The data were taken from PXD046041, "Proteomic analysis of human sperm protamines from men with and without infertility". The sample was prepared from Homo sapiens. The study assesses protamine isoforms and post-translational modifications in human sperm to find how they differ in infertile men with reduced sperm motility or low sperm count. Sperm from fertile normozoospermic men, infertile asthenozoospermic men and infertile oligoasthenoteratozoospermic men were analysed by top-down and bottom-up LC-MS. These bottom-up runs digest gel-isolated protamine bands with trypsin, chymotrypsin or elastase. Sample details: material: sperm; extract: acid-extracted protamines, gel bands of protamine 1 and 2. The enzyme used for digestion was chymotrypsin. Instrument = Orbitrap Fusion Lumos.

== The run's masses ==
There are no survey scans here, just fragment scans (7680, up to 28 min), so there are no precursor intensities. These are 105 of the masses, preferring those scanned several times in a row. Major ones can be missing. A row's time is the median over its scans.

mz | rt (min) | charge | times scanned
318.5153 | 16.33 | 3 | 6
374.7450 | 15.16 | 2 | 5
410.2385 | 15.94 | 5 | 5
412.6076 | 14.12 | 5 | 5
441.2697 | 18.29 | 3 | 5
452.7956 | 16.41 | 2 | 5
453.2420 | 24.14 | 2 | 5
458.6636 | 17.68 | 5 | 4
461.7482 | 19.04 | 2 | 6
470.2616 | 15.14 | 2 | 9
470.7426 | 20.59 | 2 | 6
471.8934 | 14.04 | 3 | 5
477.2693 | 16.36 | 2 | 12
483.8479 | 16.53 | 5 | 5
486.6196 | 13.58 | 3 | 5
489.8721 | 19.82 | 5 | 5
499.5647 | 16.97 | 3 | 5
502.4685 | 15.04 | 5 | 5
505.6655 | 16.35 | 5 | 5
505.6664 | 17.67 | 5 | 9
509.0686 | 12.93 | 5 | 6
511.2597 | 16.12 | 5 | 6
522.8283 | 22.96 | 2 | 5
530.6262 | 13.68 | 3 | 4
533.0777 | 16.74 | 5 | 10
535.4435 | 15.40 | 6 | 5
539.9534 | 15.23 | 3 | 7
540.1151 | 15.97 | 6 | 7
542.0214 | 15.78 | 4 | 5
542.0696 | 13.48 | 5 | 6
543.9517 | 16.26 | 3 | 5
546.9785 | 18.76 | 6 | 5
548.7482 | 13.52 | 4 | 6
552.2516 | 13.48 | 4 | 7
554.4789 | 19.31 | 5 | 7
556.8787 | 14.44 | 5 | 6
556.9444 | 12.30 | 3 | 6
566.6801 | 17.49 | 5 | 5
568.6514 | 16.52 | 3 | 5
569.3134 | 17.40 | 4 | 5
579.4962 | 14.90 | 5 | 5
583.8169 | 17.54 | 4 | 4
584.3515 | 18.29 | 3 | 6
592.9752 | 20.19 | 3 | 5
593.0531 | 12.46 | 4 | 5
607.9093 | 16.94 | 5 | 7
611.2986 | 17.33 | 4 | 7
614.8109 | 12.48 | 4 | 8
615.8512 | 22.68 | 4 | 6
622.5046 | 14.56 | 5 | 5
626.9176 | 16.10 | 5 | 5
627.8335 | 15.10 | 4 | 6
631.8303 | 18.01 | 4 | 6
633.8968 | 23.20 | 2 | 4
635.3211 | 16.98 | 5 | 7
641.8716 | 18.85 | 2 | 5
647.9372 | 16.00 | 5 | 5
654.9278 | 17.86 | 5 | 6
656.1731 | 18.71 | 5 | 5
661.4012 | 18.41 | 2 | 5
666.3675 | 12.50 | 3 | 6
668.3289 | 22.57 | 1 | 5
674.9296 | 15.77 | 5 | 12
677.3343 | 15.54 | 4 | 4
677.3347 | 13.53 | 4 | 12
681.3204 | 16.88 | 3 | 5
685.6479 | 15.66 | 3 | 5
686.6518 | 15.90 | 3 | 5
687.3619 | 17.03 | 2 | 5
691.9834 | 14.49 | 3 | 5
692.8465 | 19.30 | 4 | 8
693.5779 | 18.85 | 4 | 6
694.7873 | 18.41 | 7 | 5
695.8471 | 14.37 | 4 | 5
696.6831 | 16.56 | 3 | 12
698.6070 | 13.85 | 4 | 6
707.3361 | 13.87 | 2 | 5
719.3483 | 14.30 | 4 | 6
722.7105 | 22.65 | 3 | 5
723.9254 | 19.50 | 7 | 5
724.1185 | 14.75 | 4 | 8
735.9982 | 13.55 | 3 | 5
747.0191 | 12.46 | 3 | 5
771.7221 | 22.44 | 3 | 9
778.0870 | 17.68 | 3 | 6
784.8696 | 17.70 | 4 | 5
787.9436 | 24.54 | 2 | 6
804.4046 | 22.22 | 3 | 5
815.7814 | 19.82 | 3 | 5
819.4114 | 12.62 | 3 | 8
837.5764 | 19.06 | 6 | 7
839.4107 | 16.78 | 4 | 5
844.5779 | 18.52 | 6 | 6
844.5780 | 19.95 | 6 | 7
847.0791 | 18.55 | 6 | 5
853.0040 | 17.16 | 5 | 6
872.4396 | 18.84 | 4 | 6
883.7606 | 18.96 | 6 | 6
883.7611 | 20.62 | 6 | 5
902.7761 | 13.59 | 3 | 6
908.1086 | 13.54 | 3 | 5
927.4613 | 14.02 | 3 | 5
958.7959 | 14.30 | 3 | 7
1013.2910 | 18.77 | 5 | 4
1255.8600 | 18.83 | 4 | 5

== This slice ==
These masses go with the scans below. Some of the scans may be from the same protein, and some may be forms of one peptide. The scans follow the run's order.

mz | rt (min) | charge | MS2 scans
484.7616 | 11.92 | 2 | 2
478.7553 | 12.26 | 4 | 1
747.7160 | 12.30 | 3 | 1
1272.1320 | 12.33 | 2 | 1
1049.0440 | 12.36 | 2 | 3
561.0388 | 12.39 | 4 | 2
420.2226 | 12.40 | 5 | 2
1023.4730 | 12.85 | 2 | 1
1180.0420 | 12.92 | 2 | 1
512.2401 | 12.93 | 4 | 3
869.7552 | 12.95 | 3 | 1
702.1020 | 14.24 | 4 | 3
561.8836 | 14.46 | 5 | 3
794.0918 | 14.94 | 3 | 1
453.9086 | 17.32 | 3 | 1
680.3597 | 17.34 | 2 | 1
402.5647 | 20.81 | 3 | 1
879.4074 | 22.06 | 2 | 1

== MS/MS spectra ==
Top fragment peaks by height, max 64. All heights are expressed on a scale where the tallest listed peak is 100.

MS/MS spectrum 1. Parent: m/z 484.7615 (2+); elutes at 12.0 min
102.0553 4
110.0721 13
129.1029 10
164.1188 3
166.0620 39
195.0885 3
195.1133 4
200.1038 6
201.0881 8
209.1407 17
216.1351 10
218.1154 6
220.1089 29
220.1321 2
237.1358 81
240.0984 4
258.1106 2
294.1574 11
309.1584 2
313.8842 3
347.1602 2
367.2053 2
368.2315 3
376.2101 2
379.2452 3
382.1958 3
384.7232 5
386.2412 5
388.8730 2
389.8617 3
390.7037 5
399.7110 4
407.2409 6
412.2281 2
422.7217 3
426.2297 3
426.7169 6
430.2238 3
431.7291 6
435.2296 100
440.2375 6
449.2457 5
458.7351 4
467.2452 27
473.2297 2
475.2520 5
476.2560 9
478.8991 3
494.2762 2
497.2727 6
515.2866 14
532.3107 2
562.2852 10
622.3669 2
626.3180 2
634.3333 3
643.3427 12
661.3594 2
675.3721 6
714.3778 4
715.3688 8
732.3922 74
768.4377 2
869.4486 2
Fragment ions: y2 218.1154, y3 347.1602, y4 475.2520, y5 562.2852, y6 675.3721, y7 732.3922, y8 869.4486, y8 2+ 435.2296, b2 237.1358, b3 294.1574, b4 407.2409, b5 494.2762, b6 622.3669, b7 2+ 376.2101, b8 2+ 440.2375, y2-H2O 200.1038, y2-NH3 201.0881, y7-H2O 714.3778, y7-NH3 715.3688, y8-H2O 2+ 426.2297, y8-NH3 2+ 426.7169, b7-H2O 2+ 367.2053, b8-NH3 2+ 431.7291, a2 209.1407, a4 379.2452, p-NH3 2+ 476.2560, int(HG) 195.0885, int(SK) 216.1351, int(EQ-H2O) 240.0984, int(EQ) 258.1106, int(GLSK) 386.2412, Imm-E 102.0553, Imm-H 110.0721
Best match: VHGLSKEQA - near certain
From: Semenogelin-2 (SEMG2, Q02383)

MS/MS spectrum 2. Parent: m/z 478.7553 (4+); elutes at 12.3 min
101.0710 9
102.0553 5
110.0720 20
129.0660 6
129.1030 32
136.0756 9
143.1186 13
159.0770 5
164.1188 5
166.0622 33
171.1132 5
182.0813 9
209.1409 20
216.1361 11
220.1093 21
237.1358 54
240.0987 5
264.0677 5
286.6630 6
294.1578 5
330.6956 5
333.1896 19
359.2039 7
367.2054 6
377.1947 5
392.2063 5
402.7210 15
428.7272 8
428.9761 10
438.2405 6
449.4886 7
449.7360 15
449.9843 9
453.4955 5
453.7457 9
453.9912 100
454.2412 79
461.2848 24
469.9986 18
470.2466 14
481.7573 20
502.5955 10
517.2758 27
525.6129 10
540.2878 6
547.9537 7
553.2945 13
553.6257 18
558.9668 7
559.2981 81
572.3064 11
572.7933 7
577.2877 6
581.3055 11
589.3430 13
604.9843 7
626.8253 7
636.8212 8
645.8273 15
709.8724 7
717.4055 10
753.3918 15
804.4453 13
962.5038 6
Fragment ions: y3 333.1896, y4 461.2848, y5 589.3430, y6 2+ 330.6956, y7 717.4055, y7 2+ 359.2039, y8 2+ 402.7210, y9 2+ 438.2405, y10 962.5038, y10 2+ 481.7573, y11 2+ 517.2758, y12 2+ 581.3055, y13 2+ 645.8273, y14 2+ 709.8724, y15 2+ 753.3918, y15 3+ 502.5955, y16 3+ 540.2878, y17 3+ 559.2981, y18 3+ 604.9843, y18 4+ 453.9912, b2 237.1358, b3 294.1578, b13 2+ 626.8253, y1-H2O 102.0553, y5-NH3 2+ 286.6630, y12-NH3 2+ 572.7933, y13-H2O 2+ 636.8212, b7-H2O 2+ 367.2054, a2 209.1409, int(GA) 129.0660, int(GL-CO) 143.1186, int(AS) 159.0770, int(GL) 171.1132, int(SK) 216.1361, Imm-Q 101.0710, Imm-H 110.0720, y18 4+ M+1 454.2412
Best match: VHGLSKEQASASGAQKGRT - near certain
From: Semenogelin-2 (SEMG2, Q02383)

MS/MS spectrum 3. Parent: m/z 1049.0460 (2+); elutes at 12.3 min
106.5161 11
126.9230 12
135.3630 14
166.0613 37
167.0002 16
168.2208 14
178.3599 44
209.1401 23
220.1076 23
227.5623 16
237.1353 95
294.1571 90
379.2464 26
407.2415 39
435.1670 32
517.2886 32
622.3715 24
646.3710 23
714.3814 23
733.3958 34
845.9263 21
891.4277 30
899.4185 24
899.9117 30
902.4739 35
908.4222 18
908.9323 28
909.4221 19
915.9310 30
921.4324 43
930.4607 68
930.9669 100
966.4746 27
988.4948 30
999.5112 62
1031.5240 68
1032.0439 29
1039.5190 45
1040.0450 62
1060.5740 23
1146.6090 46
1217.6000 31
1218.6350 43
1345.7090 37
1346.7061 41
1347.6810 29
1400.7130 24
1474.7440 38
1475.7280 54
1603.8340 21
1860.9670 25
Relative to scan 2, this peptide measures about 185.09 Da heavier. The peaks in common include scan 2's b2 and b3. Shifted by that mass, divided by the ion's charge: scan 2's y4 to 646.3710 (y6 here), y7 to 902.4739 (y9 here), y15 2+ to 845.9263 (y17 2+ here).
Fragment ions: y6 646.3710, y9 902.4739, y11 1060.5740, y13 1218.6350, y14 1346.7061, y15 1475.7280, y16 1603.8340, y17 2+ 845.9263, y19 1860.9670, y19 2+ 930.9669, y20 2+ 999.5112, b2 237.1353, b3 294.1571, b4 407.2415, b6 622.3715, b7-H2O 733.3958, a2 209.1401, a4 379.2464, p-H2O 2+ 1040.0450
Best match: VHGLSKEQASASGAQKGRTQG - near certain
From: Semenogelin-2 (SEMG2, Q02383)

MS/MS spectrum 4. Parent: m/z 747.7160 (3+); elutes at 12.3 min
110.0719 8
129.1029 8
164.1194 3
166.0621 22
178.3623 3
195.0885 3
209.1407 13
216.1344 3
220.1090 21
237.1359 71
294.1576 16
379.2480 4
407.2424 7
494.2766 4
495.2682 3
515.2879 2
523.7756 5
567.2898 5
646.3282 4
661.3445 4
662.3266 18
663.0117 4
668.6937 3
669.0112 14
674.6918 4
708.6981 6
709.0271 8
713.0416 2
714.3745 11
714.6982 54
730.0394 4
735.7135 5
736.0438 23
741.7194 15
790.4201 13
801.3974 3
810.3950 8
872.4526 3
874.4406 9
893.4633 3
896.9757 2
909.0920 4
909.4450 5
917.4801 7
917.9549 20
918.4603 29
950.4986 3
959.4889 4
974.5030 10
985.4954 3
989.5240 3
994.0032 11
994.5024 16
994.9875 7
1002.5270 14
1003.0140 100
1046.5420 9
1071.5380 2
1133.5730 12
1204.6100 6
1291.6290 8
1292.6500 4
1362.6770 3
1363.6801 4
Relative to scan 3, this peptide measures about 144.05 Da heavier. Recurring here: that scan's b2, b3 and b4. Moved by the same mass, divided by the ion's charge: that scan's y6 to 790.4201 (y8 here), y9 to 1046.5420 (y11 here), y11 to 1204.6100 (y13 here), y13 to 1362.6770 (y15 here), y17 2+ to 917.9549 (y19 2+ here).
Fragment ions: y7 662.3266, y8 790.4201, y10 989.5240, y10 2+ 495.2682, y11 1046.5420, y11 2+ 523.7756, y12 1133.5730, y12 2+ 567.2898, y13 1204.6100, y14 1291.6290, y14 2+ 646.3282, y15 1362.6770, y17 2+ 810.3950, y18 2+ 874.4406, y19 2+ 917.9549, y20 2+ 974.5030, y21 2+ 1003.0140, y21 3+ 669.0112, y22 2+ 1071.5380, y22 3+ 714.6982, b2 237.1359, b3 294.1576, b4 407.2424, b5 494.2766, b9 950.4986, b18 2+ 896.9757, y17-H2O 2+ 801.3974, y19-NH3 2+ 909.4450, y21-H2O 2+ 994.0032, y21-NH3 2+ 994.5024, b20-H2O 2+ 1002.5270, a2 209.1407, a4 379.2480, p-H2O 3+ 741.7194, int(HG) 195.0885, int(SK) 216.1344, Imm-H 110.0719, y19 2+ M+1 918.4603, y21-NH3 2+ M+1 994.9875, y14 M+1 1292.6500, y15 M+1 1363.6801
Best match: VHGLSKEQASASGAQKGRTQGGS - near certain
From: Semenogelin-2 (SEMG2, Q02383)

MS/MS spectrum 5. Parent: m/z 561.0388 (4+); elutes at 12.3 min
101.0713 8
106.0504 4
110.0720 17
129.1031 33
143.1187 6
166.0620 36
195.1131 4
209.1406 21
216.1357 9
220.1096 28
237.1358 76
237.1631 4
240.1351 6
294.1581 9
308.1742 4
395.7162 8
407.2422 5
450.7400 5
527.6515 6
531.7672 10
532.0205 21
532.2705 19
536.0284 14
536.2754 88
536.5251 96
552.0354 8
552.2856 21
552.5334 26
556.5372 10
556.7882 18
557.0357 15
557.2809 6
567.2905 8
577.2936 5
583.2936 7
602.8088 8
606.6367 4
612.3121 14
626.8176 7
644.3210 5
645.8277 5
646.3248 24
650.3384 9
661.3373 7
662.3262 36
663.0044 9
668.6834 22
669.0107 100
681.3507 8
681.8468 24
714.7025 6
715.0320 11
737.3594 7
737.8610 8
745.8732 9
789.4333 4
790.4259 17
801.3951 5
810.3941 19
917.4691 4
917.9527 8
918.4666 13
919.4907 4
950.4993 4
Same neutral mass as scan 4, in a different charge state and at about the same time. The peaks in common include that scan's y7, y8, y12 2+, y14 2+, y17 2+, y19 2+, y21 3+ and y22 3+.
Fragment ions: y1 106.0504, y7 662.3262, y8 790.4259, y8 2+ 395.7162, y12 2+ 567.2905, y13 2+ 602.8088, y14 2+ 646.3248, y15 2+ 681.8468, y16 2+ 745.8732, y17 2+ 810.3941, y18 3+ 583.2936, y19 2+ 917.9527, y19 3+ 612.3121, y21 3+ 669.0107, y22 3+ 714.7025, y22 4+ 536.2754, b2 237.1358, b3 294.1581, b4 407.2422, b13 2+ 626.8176, y7-H2O 644.3210, y9-H2O 2+ 450.7400, y16-NH3 2+ 737.3594, y17-H2O 2+ 801.3951, a2 209.1406, p-H2O 4+ 556.5372, p-NH3 4+ 556.7882, int(SK) 216.1357, int(HGL) 308.1742, Imm-Q 101.0713, Imm-H 110.0720, y22 4+ M+1 536.5251, p-NH3 4+ M+1 557.0357, p-NH3 4+ M+2 557.2809, y22 3+ M+1 715.0320, y16-NH3 2+ M+1 737.8610, y19 2+ M+1 918.4666
Best match: VHGLSKEQASASGAQKGRTQGGS - near certain
From: Semenogelin-2 (SEMG2, Q02383)

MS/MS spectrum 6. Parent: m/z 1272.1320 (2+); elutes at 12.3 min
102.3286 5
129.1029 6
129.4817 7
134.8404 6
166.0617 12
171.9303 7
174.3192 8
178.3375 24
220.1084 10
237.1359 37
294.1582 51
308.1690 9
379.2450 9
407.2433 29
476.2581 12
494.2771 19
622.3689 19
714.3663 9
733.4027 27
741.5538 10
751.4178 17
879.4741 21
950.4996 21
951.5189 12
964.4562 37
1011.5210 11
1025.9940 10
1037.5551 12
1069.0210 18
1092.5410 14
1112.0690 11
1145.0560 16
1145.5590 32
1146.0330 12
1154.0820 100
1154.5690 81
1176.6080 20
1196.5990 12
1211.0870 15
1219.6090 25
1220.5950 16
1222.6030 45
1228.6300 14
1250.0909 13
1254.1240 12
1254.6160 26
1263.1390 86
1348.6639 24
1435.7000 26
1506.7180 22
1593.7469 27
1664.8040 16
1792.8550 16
Relative to scan 4, this peptide measures about 302.12 Da heavier. Shared peaks include that scan's b2, b3, b4, b5 and b9. Shifted by that mass: scan 4's y7 to 964.4562 (y10 here), y8 to 1092.5410 (y11 here), y11 to 1348.6639 (y14 here), y12 to 1435.7000 (y15 here), y13 to 1506.7180 (y16 here).
Fragment ions: y10 964.4562, y11 1092.5410, y12 1220.5950, y14 1348.6639, y15 1435.7000, y16 1506.7180, y17 1593.7469, y18 1664.8040, y19 1792.8550, y22 2+ 1069.0210, y24 2+ 1154.0820, y25 2+ 1222.6030, b2 237.1359, b3 294.1582, b4 407.2433, b5 494.2771, b6 622.3689, b7 751.4178, b8 879.4741, b9 950.4996, b10 1037.5551, b20 2+ 1011.5210, b23 2+ 1112.0690, b25 2+ 1219.6090, y24-H2O 2+ 1145.0560, y24-NH3 2+ 1145.5590, b5-H2O 476.2581, b7-H2O 733.4027, b25-NH3 2+ 1211.0870, a4 379.2450, p-H2O 2+ 1263.1390, int(HGL) 308.1690, b9 M+1 951.5189, y24 2+ M+1 1154.5690
Best match: VHGLSKEQASASGAQKGRTQGGSQSS - near certain
From: Semenogelin-2 (SEMG2, Q02383)

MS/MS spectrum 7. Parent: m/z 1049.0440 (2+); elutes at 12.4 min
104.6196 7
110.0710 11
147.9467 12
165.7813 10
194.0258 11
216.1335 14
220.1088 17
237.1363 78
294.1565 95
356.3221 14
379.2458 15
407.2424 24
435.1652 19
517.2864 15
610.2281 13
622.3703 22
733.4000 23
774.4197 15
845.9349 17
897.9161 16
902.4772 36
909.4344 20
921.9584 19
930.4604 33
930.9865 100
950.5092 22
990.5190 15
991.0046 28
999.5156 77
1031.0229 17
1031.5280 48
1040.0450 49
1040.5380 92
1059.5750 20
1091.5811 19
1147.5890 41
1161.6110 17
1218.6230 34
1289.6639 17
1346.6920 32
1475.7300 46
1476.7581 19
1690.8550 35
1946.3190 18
Same precursor as scan 3 and at about the same time. Shared peaks include scan 3's b6, y9, y13, y14, y15, y17 2+, y19 2+ and y20 2+.
Fragment ions: y7 774.4197, y9 902.4772, y12 1147.5890, y13 1218.6230, y14 1346.6920, y15 1475.7300, y17 1690.8550, y17 2+ 845.9349, y19 2+ 930.9865, y20 2+ 999.5156, b2 237.1363, b3 294.1565, b4 407.2424, b6 622.3703, b9 950.5092, y20-H2O 2+ 990.5190, y20-NH3 2+ 991.0046, b7-H2O 733.4000, a4 379.2458, p-H2O 2+ 1040.0450, p-NH3 2+ 1040.5380, int(SK) 216.1335, Imm-H 110.0710
Best match: VHGLSKEQASASGAQKGRTQG - near certain
From: Semenogelin-2 (SEMG2, Q02383)

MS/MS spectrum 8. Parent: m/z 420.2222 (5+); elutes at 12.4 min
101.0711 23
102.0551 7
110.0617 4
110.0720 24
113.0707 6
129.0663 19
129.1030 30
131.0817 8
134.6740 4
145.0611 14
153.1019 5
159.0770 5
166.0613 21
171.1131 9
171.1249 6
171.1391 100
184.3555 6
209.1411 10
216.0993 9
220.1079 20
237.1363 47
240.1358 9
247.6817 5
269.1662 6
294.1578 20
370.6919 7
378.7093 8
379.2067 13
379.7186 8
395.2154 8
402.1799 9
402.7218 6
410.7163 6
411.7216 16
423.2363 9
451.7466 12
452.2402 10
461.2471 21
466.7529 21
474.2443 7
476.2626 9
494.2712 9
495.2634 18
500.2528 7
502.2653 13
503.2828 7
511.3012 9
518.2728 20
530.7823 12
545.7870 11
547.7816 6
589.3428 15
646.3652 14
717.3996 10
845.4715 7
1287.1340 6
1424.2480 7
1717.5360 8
The same neutral mass as scan 3, at another charge and at about the same time. The peaks in common include that scan's b2, b3 and y6.
Fragment ions: y4 461.2471, y5 518.2728, y6 646.3652, y8 845.4715, y8 2+ 423.2363, y9 2+ 451.7466, y10 2+ 495.2634, y11 2+ 530.7823, b2 237.1363, b3 294.1578, b5 494.2712, y7-H2O 2+ 378.7093, y7-NH3 2+ 379.2067, b5-H2O 476.2626, b9-H2O 2+ 466.7529, b11-H2O 2+ 545.7870, a2 209.1411, int(ASG) 216.0993, Imm-Q 101.0711, Imm-E 102.0551, Imm-H 110.0720, y9 2+ M+1 452.2402
Best match: VHGLSKEQASASGAQKGRTQG - near certain
From: Semenogelin-2 (SEMG2, Q02383)

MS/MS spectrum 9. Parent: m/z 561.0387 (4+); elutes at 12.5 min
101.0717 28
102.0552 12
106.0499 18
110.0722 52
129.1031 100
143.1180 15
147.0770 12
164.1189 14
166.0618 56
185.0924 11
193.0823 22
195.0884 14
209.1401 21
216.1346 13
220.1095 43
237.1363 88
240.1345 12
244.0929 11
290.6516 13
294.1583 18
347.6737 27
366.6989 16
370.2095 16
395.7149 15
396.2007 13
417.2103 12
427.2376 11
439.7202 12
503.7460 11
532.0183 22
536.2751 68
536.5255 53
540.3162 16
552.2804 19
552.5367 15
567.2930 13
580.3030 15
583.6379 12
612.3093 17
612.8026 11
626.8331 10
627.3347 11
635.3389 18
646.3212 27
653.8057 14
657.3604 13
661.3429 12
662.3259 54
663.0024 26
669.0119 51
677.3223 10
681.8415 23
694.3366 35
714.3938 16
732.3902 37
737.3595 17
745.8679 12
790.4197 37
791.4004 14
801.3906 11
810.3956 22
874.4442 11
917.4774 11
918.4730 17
The same precursor as scan 5 and at about the same time. Shared peaks include scan 5's y12 2+, y14 2+, y15 2+, y16 2+, y17 2+, y19 3+, y21 3+ and y22 4+.
Fragment ions: y1 106.0499, y7 662.3259, y8 790.4197, y8 2+ 395.7149, y9 918.4730, y12 2+ 567.2930, y14 2+ 646.3212, y15 2+ 681.8415, y16 2+ 745.8679, y17 2+ 810.3956, y18 2+ 874.4442, y19 3+ 612.3093, y21 3+ 669.0119, y22 4+ 536.2751, b2 237.1363, b3 294.1583, b13 2+ 626.8331, y16-NH3 2+ 737.3595, y17-H2O 2+ 801.3906, a2 209.1401, Imm-Q 101.0717, Imm-E 102.0552, Imm-H 110.0722, y22 4+ M+1 536.5255, b13 2+ M+1 627.3347
Best match: VHGLSKEQASASGAQKGRTQGGS - near certain
From: Semenogelin-2 (SEMG2, Q02383)

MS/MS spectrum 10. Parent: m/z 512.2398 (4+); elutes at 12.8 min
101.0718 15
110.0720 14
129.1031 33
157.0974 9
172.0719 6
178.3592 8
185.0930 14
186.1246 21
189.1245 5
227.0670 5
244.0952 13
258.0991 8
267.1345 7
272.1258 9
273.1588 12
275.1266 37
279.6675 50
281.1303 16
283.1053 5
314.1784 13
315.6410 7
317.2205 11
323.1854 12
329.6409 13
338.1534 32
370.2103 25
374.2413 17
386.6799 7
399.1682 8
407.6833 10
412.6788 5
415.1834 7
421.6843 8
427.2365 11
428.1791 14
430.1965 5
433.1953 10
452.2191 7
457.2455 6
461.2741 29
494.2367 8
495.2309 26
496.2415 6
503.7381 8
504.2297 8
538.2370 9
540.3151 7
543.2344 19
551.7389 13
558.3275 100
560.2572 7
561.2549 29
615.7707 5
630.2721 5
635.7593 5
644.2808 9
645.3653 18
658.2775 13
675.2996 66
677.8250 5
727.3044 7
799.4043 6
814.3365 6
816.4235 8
Fragment ions: y2 189.1245, y3 317.2205, y4 374.2413, y5 461.2741, y6 558.3275, y6 2+ 279.6675, y7 645.3653, y7 2+ 323.1854, y9 816.4235, b2 275.1266, b4 433.1953, b5 561.2549, b5 2+ 281.1303, b6 675.2996, b6 2+ 338.1534, b7 2+ 386.6799, b8 2+ 430.1965, b10 2+ 551.7389, b11 2+ 615.7707, b12 2+ 644.2808, y6-H2O 540.3151, y7-H2O 2+ 314.1784, y9-NH3 799.4043, y14-NH3 2+ 677.8250, b4-H2O 415.1834, b5-H2O 2+ 272.1258, b6-NH3 658.2775, b6-NH3 2+ 329.6409, b8-NH3 2+ 421.6843, int(PS-CO) 157.0974, int(GN) 172.0719, int(PS) 185.0930, int(GK) 186.1246, int(QD) 244.0952, int(SGK) 273.1588, int(PSGK) 370.2103, int(PSGKG) 427.2365, int(PSQD) 428.1791, Imm-Q 101.0718, Imm-H 110.0720
Best match: HHGTQNPSQDQGNSPSGKGL - near certain
From: Semenogelin-2 (SEMG2, Q02383)

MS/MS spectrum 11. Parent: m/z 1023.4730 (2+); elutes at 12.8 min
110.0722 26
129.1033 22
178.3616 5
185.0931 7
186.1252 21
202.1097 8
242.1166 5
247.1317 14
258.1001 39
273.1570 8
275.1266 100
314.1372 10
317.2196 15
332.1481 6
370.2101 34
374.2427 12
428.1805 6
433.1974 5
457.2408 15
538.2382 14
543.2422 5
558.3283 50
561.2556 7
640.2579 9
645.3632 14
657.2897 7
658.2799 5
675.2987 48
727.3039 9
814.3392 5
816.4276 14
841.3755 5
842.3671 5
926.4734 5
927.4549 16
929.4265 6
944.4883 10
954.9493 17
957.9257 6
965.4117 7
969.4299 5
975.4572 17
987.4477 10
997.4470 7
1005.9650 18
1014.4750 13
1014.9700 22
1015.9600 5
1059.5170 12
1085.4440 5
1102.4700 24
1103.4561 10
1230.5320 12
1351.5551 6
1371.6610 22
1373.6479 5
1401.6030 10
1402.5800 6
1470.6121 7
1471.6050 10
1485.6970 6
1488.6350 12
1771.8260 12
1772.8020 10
Same neutral mass as scan 10, at another charge and at about the same time. Shared peaks include scan 10's b4, b5, b6, y3, y4, y6, y7 and y9.
Fragment ions: y3 317.2196, y4 374.2427, y6 558.3283, y7 645.3632, y9 816.4276, y10 944.4883, y11 1059.5170, y14 1371.6610, y15 1485.6970, y18 1771.8260, y19 2+ 954.9493, b2 275.1266, b3 332.1481, b4 433.1974, b5 561.2556, b6 675.2987, b9 987.4477, b10 1102.4700, b11 1230.5320, b13 1401.6030, b14 1488.6350, b18 2+ 929.4265, b19 2+ 957.9257, y10-H2O 926.4734, y10-NH3 927.4549, b3-H2O 314.1372, b5-H2O 543.2422, b6-H2O 657.2897, b6-NH3 658.2799, b8-H2O 841.3755, b8-NH3 842.3671, b9-H2O 969.4299, b10-NH3 1085.4440, b14-H2O 1470.6121, b14-NH3 1471.6050, a2 247.1317, p-H2O 2+ 1014.4750, p-NH3 2+ 1014.9700, int(PS) 185.0931, int(GK) 186.1252, int(PSG) 242.1166, int(SGK) 273.1570, int(PSGK) 370.2101, int(PSQD) 428.1805, Imm-H 110.0722, b10 M+1 1103.4561, y18 M+1 1772.8020
Best match: HHGTQNPSQDQGNSPSGKGL - near certain
From: Semenogelin-2 (SEMG2, Q02383)

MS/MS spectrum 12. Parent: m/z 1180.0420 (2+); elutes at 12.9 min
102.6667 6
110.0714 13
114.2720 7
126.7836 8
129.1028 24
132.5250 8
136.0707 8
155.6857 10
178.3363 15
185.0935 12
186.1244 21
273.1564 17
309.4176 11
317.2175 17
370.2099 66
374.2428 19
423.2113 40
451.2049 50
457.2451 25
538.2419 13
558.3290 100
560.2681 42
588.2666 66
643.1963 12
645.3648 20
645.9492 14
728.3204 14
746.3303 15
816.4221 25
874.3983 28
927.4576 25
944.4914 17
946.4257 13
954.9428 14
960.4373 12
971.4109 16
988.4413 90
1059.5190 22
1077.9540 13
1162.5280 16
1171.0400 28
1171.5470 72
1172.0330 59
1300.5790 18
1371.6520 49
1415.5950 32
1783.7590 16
Against scan 11, this peptide measures about 313.14 Da heavier. Shared peaks include that scan's y4, y6, y7, y9, y10, y11, y14 and y19 2+. Shifted by that mass: scan 11's b2 to 588.2666 (b6 here), b4 to 746.3303 (b8 here), b5 to 874.3983 (b9 here), b6 to 988.4413 (b10 here), b9 to 1300.5790 (b13 here).
Fragment ions: y3 317.2175, y4 374.2428, y6 558.3290, y7 645.3648, y9 816.4221, y10 944.4914, y11 1059.5190, y14 1371.6520, y19 2+ 954.9428, b5 451.2049, b6 588.2666, b8 746.3303, b9 874.3983, b10 988.4413, b13 1300.5790, b14 1415.5950, y10-NH3 927.4576, y19-NH3 2+ 946.4257, b8-H2O 728.3204, b10-NH3 971.4109, b18-H2O 1783.7590, a5 423.2113, a6 560.2681, a10 960.4373, p-H2O 2+ 1171.0400, p-NH3 2+ 1171.5470, int(PS) 185.0935, int(GK) 186.1244, int(SGK) 273.1564, int(PSGK) 370.2099, Imm-H 110.0714, p-NH3 2+ M+1 1172.0330
Best match: GGQAHHGTQNPSQDQGNSPSGKGL - near certain
From: Semenogelin-2 (SEMG2, Q02383)

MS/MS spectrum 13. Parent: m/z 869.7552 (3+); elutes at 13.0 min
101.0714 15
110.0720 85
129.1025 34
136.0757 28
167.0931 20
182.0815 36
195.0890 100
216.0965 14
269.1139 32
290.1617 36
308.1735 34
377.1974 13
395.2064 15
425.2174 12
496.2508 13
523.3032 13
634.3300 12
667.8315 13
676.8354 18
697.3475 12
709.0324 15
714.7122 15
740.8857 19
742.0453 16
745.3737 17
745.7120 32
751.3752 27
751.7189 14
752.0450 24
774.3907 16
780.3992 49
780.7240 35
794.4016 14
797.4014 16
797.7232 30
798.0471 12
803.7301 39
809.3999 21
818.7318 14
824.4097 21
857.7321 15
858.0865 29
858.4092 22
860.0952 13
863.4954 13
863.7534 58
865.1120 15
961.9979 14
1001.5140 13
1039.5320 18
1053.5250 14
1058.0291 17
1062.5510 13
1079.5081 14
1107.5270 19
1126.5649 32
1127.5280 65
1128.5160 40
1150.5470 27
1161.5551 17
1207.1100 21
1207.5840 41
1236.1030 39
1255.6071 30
Fragment ions: y1 182.0815, y2 269.1139, y11 1127.5280, y12 1255.6071, y23 2+ 1150.5470, y24 2+ 1207.1100, b2 195.0890, b3 308.1735, b4 395.2064, b5 523.3032, b7 780.3992, b14 2+ 676.8354, b15 2+ 740.8857, b19 2+ 961.9979, b22 2+ 1062.5510, b23 2+ 1126.5649, b3-H2O 290.1617, b4-H2O 377.1974, b6-H2O 634.3300, b10-H2O 2+ 496.2508, b11-NH3 1079.5081, b13-NH3 1207.5840, b14-H2O 2+ 667.8315, b22-H2O 2+ 1053.5250, b24-NH3 2+ 1161.5551, a2 167.0931, p-H2O 3+ 863.7534, int(SQ) 216.0965, Imm-Q 101.0714, Imm-H 110.0720, Imm-Y 136.0757, y11 M+1 1128.5160
Best match: HGLSKEQASASGAQKGRTQGGSQSSY - very likely
From: Semenogelin-2 (SEMG2, Q02383)

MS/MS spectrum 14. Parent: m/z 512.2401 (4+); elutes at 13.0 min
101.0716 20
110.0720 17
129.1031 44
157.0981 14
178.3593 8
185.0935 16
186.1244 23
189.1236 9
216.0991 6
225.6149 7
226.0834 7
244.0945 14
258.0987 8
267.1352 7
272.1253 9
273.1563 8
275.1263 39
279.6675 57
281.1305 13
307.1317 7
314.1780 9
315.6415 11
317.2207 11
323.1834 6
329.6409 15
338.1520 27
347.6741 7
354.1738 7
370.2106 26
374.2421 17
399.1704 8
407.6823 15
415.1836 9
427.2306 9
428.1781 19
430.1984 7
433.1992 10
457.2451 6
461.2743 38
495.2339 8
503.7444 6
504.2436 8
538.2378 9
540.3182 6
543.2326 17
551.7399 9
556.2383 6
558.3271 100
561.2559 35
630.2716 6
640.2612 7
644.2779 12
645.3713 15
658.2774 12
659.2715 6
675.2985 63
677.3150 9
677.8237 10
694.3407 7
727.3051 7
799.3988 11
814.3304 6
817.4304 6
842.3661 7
Same neutral mass as scan 11, in a different charge state and at about the same time. Shared peaks include that scan's b2, b4, b5, b6, y3, y4 and y6.
Fragment ions: y2 189.1236, y3 317.2207, y4 374.2421, y5 461.2743, y6 558.3271, y6 2+ 279.6675, y7 2+ 323.1834, b2 275.1263, b4 433.1992, b5 561.2559, b5 2+ 281.1305, b6 675.2985, b6 2+ 338.1520, b8 2+ 430.1984, b10 2+ 551.7399, b12 2+ 644.2779, y6-H2O 540.3182, y7-H2O 2+ 314.1780, y9-NH3 799.3988, y14-NH3 2+ 677.8237, b4-H2O 415.1836, b5-H2O 2+ 272.1253, b6-NH3 658.2774, b6-NH3 2+ 329.6409, b8-NH3 842.3661, int(PS-CO) 157.0981, int(PS) 185.0935, int(GK) 186.1244, int(SQ) 216.0991, int(QD) 244.0945, int(SGK) 273.1563, int(PSGK) 370.2106, int(PSGKG) 427.2306, int(PSQD) 428.1781, int(PSQDQ) 556.2383, Imm-Q 101.0716, Imm-H 110.0720, b6-NH3 M+1 659.2715
Best match: HHGTQNPSQDQGNSPSGKGL - near certain
From: Semenogelin-2 (SEMG2, Q02383)

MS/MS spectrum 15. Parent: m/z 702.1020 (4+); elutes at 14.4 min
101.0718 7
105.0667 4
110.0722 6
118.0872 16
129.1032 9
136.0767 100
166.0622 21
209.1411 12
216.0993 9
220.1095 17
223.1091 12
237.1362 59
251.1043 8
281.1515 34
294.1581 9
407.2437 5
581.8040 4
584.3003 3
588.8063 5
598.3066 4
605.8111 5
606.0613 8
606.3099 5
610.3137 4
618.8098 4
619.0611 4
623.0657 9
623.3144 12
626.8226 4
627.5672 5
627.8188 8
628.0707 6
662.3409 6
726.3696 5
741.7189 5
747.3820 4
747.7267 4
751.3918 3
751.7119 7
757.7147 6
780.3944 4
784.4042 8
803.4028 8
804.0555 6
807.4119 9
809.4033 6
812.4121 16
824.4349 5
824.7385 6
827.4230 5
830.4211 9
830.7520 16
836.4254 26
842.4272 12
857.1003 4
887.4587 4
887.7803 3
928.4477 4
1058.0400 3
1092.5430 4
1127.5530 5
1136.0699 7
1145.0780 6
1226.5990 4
Relative to scan 6, the neutral mass is about 262.13 Da heavier. Shared peaks include that scan's b2, b3 and b4.
Fragment ions: y1 118.0872, y2 281.1515, y19 2+ 928.4477, y26 3+ 857.1003, b2 237.1362, b3 294.1581, b4 407.2437, b12 2+ 598.3066, b13 2+ 626.8226, b14 2+ 662.3409, b15 2+ 726.3696, b23 3+ 741.7189, b24 3+ 784.4042, b26 3+ 842.4272, a2 209.1411, int(SQ) 216.0993, int(SY-CO) 223.1091, int(SY) 251.1043, Imm-Q 101.0718, Imm-H 110.0722, Imm-Y 136.0767
Best match: VHGLSKEQASASGAQKGRTQGGSQSSYV - near certain
From: Semenogelin-2 (SEMG2, Q02383)

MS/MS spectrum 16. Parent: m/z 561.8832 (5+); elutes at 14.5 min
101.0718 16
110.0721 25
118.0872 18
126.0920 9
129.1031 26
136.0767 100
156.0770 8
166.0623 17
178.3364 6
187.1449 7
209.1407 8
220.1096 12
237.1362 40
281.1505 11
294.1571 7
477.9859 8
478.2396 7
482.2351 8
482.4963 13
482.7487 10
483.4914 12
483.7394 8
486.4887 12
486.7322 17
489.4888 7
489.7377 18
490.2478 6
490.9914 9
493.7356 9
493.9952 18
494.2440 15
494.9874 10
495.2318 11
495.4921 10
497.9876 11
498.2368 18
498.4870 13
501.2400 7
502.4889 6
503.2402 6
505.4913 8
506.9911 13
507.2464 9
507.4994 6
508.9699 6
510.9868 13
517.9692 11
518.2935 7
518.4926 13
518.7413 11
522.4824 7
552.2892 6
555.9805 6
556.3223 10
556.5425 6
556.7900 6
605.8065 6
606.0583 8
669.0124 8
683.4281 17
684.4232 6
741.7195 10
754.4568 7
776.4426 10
Same neutral mass as scan 15, at another charge and at about the same time. The peaks in common include that scan's b2, b3, b23 3+, y1 and y2.
Fragment ions: y1 118.0872, y2 281.1505, b2 237.1362, b3 294.1571, b23 3+ 741.7195, a2 209.1407, Imm-Q 101.0718, Imm-H 110.0721, Imm-Y 136.0767
Best match: VHGLSKEQASASGAQKGRTQGGSQSSYV - toss-up
From: Semenogelin-2 (SEMG2, Q02383), if the peptide is right

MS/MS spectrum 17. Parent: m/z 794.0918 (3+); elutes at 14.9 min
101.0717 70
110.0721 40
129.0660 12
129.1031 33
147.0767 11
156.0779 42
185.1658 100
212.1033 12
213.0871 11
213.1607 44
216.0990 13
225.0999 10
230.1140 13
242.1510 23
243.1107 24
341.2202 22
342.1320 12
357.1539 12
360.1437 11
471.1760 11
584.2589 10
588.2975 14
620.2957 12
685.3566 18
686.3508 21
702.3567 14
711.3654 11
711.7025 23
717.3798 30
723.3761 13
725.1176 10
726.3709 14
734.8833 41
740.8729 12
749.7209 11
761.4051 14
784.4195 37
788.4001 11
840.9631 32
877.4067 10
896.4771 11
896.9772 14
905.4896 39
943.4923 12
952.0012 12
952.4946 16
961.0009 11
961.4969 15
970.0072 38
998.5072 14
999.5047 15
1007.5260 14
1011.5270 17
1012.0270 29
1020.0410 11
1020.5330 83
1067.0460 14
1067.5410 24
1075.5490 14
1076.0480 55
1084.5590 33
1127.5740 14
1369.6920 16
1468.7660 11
Fragment ions: y1 156.0779, y2 243.1107, y3 357.1539, y8 999.5047, y9 1127.5740, y11 1369.6920, y11 2+ 685.3566, y12 1468.7660, y12 2+ 734.8833, y13 2+ 784.4195, y14 2+ 840.9631, y15 2+ 905.4896, y16 2+ 970.0072, y17 2+ 1020.5330, y18 2+ 1084.5590, y18 3+ 723.3761, b2 213.1607, b3 341.2202, y2-H2O 225.0999, y12-NH3 2+ 726.3709, y15-H2O 2+ 896.4771, y15-NH3 2+ 896.9772, y16-H2O 2+ 961.0009, y16-NH3 2+ 961.4969, y17-H2O 2+ 1011.5270, y17-NH3 2+ 1012.0270, y18-H2O 2+ 1075.5490, y18-NH3 2+ 1076.0480, a2 185.1658, int(QT-H2O) 212.1033, int(QT) 230.1140, int(LQ) 242.1510, int(TEE-H2O) 342.1320, int(TEE) 360.1437, Imm-Q 101.0717, Imm-H 110.0721
Best match: VLQTEELVVNKQQRETKNSH - near certain
From: Semenogelin-2 (SEMG2, Q02383)

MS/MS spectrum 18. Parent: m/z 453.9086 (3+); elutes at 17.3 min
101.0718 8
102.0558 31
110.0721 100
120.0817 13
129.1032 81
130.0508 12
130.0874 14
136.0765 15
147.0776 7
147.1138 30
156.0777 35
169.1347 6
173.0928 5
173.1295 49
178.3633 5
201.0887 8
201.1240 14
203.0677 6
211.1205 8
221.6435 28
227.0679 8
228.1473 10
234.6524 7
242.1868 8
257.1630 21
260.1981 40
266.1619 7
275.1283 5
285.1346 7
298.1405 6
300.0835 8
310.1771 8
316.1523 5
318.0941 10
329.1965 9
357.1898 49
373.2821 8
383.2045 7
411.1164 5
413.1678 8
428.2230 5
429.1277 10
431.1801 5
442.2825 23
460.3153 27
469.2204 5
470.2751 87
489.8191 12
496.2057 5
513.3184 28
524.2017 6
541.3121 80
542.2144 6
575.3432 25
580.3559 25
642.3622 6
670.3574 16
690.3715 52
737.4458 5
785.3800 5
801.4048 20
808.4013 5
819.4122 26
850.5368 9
Fragment ions: y1 147.1138, y2 260.1981, y3 373.2821, y4 460.3153, y5 575.3432, y6 690.3715, y7 819.4122, b2 228.1473, b3 357.1898, b4 470.2751, b5 541.3121, b6 670.3574, b7 785.3800, y1-H2O 129.1032, y1-NH3 130.0874, y2-H2O 242.1868, y7-H2O 801.4048, b2-NH3 211.1205, a3 329.1965, a4 442.2825, a5 513.3184, a6 642.3622, int(AE-CO) 173.0928, int(SI-CO) 173.1295, int(AE) 201.0887, int(SI) 201.1240, int(DS) 203.0677, int(DSI-H2O) 298.1405, int(DDS-H2O) 300.0835, int(DSI) 316.1523, int(DDS) 318.0941, int(DDSI) 431.1801, Imm-E 102.0558
Best match: ARELAEDDSILK - near certain
From: ATP synthase F(0) complex subunit e, mitochondrial (ATP5ME, P56385)

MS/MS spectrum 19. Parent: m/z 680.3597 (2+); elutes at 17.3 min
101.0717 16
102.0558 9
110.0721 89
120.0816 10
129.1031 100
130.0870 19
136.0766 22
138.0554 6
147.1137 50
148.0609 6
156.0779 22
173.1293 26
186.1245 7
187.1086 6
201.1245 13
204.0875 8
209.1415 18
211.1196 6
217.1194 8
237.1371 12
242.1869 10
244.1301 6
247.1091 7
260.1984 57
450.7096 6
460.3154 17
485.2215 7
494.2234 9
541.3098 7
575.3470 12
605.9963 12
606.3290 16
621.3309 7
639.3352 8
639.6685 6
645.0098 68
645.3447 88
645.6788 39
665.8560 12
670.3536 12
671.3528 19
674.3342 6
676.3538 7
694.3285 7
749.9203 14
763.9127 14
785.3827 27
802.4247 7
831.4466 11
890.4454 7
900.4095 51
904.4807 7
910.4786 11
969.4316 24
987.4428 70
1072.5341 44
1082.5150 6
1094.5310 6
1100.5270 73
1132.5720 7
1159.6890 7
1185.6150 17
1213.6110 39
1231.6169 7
The same neutral mass as scan 18, in a different charge state and at about the same time. Recurring here: scan 18's b5, b6, b7, y1, y2, y4 and y5.
Fragment ions: y1 147.1137, y2 260.1984, y4 460.3154, y5 575.3470, y8 890.4454, y10 1132.5720, b5 541.3098, b6 670.3536, b7 785.3827, b8 900.4095, b8 2+ 450.7096, b9 987.4428, b9 2+ 494.2234, b10 1100.5270, b11 1213.6110, y1-H2O 129.1031, y1-NH3 130.0870, y2-H2O 242.1869, b2-NH3 211.1196, b9-H2O 969.4316, b9-H2O 2+ 485.2215, b10-H2O 1082.5150, a10 1072.5341, a11 1185.6150, p-H2O 2+ 671.3528, Imm-E 102.0558
Best match: ARELAEDDSILK - near certain
From: ATP synthase F(0) complex subunit e, mitochondrial (ATP5ME, P56385)

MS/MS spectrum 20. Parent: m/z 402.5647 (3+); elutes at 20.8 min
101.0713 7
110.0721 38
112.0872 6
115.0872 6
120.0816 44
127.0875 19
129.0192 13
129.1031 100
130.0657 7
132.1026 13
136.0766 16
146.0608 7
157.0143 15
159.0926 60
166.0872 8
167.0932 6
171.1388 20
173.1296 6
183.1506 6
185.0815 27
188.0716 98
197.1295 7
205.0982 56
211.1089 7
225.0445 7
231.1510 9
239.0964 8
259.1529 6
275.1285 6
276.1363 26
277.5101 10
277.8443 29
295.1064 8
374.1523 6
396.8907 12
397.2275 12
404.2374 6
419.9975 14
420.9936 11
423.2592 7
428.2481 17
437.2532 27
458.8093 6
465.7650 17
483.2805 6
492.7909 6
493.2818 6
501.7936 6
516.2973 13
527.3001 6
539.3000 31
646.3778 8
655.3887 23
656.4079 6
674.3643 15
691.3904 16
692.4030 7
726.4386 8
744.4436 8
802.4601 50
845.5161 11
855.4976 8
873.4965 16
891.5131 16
Fragment ions: y1 205.0982, y2 276.1363, y3 404.2374, y6 744.4436, y7 873.4965, y7 2+ 437.2532, y9 2+ 539.3000, b7 802.4601, y7-H2O 855.4976, y7-H2O 2+ 428.2481, b9-NH3 2+ 492.7909, p-NH3 3+ 396.8907, Imm-R-NH3 112.0872, Imm-F 120.0816, Imm-W 159.0926, p-NH3 3+ M+1 397.2275
Best match: KFGERALKAW - near certain
From: Albumin (ALB, P02769, Bos taurus), a common contaminant

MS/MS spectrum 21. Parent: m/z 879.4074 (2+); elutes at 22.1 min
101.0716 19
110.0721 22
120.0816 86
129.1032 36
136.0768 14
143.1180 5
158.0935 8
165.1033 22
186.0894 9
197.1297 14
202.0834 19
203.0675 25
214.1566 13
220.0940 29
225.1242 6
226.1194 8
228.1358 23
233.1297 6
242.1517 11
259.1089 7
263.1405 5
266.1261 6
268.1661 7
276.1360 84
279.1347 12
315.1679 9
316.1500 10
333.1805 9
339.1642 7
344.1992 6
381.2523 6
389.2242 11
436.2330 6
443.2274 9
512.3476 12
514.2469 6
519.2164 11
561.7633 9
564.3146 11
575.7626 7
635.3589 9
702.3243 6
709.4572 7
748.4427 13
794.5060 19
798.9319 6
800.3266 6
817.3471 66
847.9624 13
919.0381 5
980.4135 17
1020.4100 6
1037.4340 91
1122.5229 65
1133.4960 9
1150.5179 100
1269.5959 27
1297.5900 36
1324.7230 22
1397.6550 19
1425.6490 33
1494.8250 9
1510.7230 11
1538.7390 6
Fragment ions: y2 220.0940, y3 333.1805, b2 186.0894, b5 514.2469, b7 702.3243, b8 817.3471, b9 980.4135, b10 1037.4340, b10 2+ 519.2164, b11 1150.5179, b11 2+ 575.7626, b12 1297.5900, b13 1425.6490, b14 1538.7390, y2-H2O 202.0834, y2-NH3 203.0675, y3-H2O 315.1679, y3-NH3 316.1500, y4-H2O 443.2274, b8-NH3 800.3266, b10-NH3 1020.4100, b11-NH3 1133.4960, a2 158.0935, a11 1122.5229, a12 1269.5959, a13 1397.6550, a14 1510.7230, int(QI-CO) 214.1566, int(IN) 228.1358, int(QI) 242.1517, int(FQ) 276.1360, int(IFQ) 389.2242, Imm-Q 101.0716, Imm-F 120.0816, Imm-Y 136.0768
Best match: NAGDRSTDYGIFQINS - near certain
From: Lysozyme C (LYZ, P61626)

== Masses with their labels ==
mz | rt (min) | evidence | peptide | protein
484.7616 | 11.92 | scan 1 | VHGLSKEQA | SEMG2
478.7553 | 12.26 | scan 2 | VHGLSKEQASASGAQKGRT | SEMG2
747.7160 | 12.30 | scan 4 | VHGLSKEQASASGAQKGRTQGGS | SEMG2
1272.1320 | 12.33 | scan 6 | VHGLSKEQASASGAQKGRTQGGSQSS | SEMG2
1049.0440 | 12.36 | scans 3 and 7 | VHGLSKEQASASGAQKGRTQG | SEMG2
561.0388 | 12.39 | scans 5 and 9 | VHGLSKEQASASGAQKGRTQGGS | SEMG2
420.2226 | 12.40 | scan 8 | VHGLSKEQASASGAQKGRTQG | SEMG2
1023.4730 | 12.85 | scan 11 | HHGTQNPSQDQGNSPSGKGL | SEMG2
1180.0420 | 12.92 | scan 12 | GGQAHHGTQNPSQDQGNSPSGKGL | SEMG2
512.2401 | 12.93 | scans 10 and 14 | HHGTQNPSQDQGNSPSGKGL | SEMG2
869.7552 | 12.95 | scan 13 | HGLSKEQASASGAQKGRTQGGSQSSY | SEMG2
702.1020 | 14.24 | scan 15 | VHGLSKEQASASGAQKGRTQGGSQSSYV | SEMG2
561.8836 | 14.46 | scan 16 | VHGLSKEQASASGAQKGRTQGGSQSSYV (uncertain) | SEMG2, if the peptide is right
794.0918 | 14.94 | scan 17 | VLQTEELVVNKQQRETKNSH | SEMG2
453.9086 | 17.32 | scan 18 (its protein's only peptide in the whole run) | ARELAEDDSILK | ATP5ME (rests on one peptide)
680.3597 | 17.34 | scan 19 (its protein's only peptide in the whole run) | ARELAEDDSILK | ATP5ME (rests on one peptide)
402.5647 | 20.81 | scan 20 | KFGERALKAW | ALB of Bos taurus, a contaminant
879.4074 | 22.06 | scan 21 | NAGDRSTDYGIFQINS | LYZ

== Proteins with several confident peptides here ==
- Scans 1, 2, 3, 4, 5, 6, 7, 8, 9, 10, 11, 12, 13, 14, 15 and 17: 10 peptides of Semenogelin-2 (SEMG2, Q02383). These scans cover residues 132-155 and 168-214 of its 582 residues. Scan 16 may belong here too.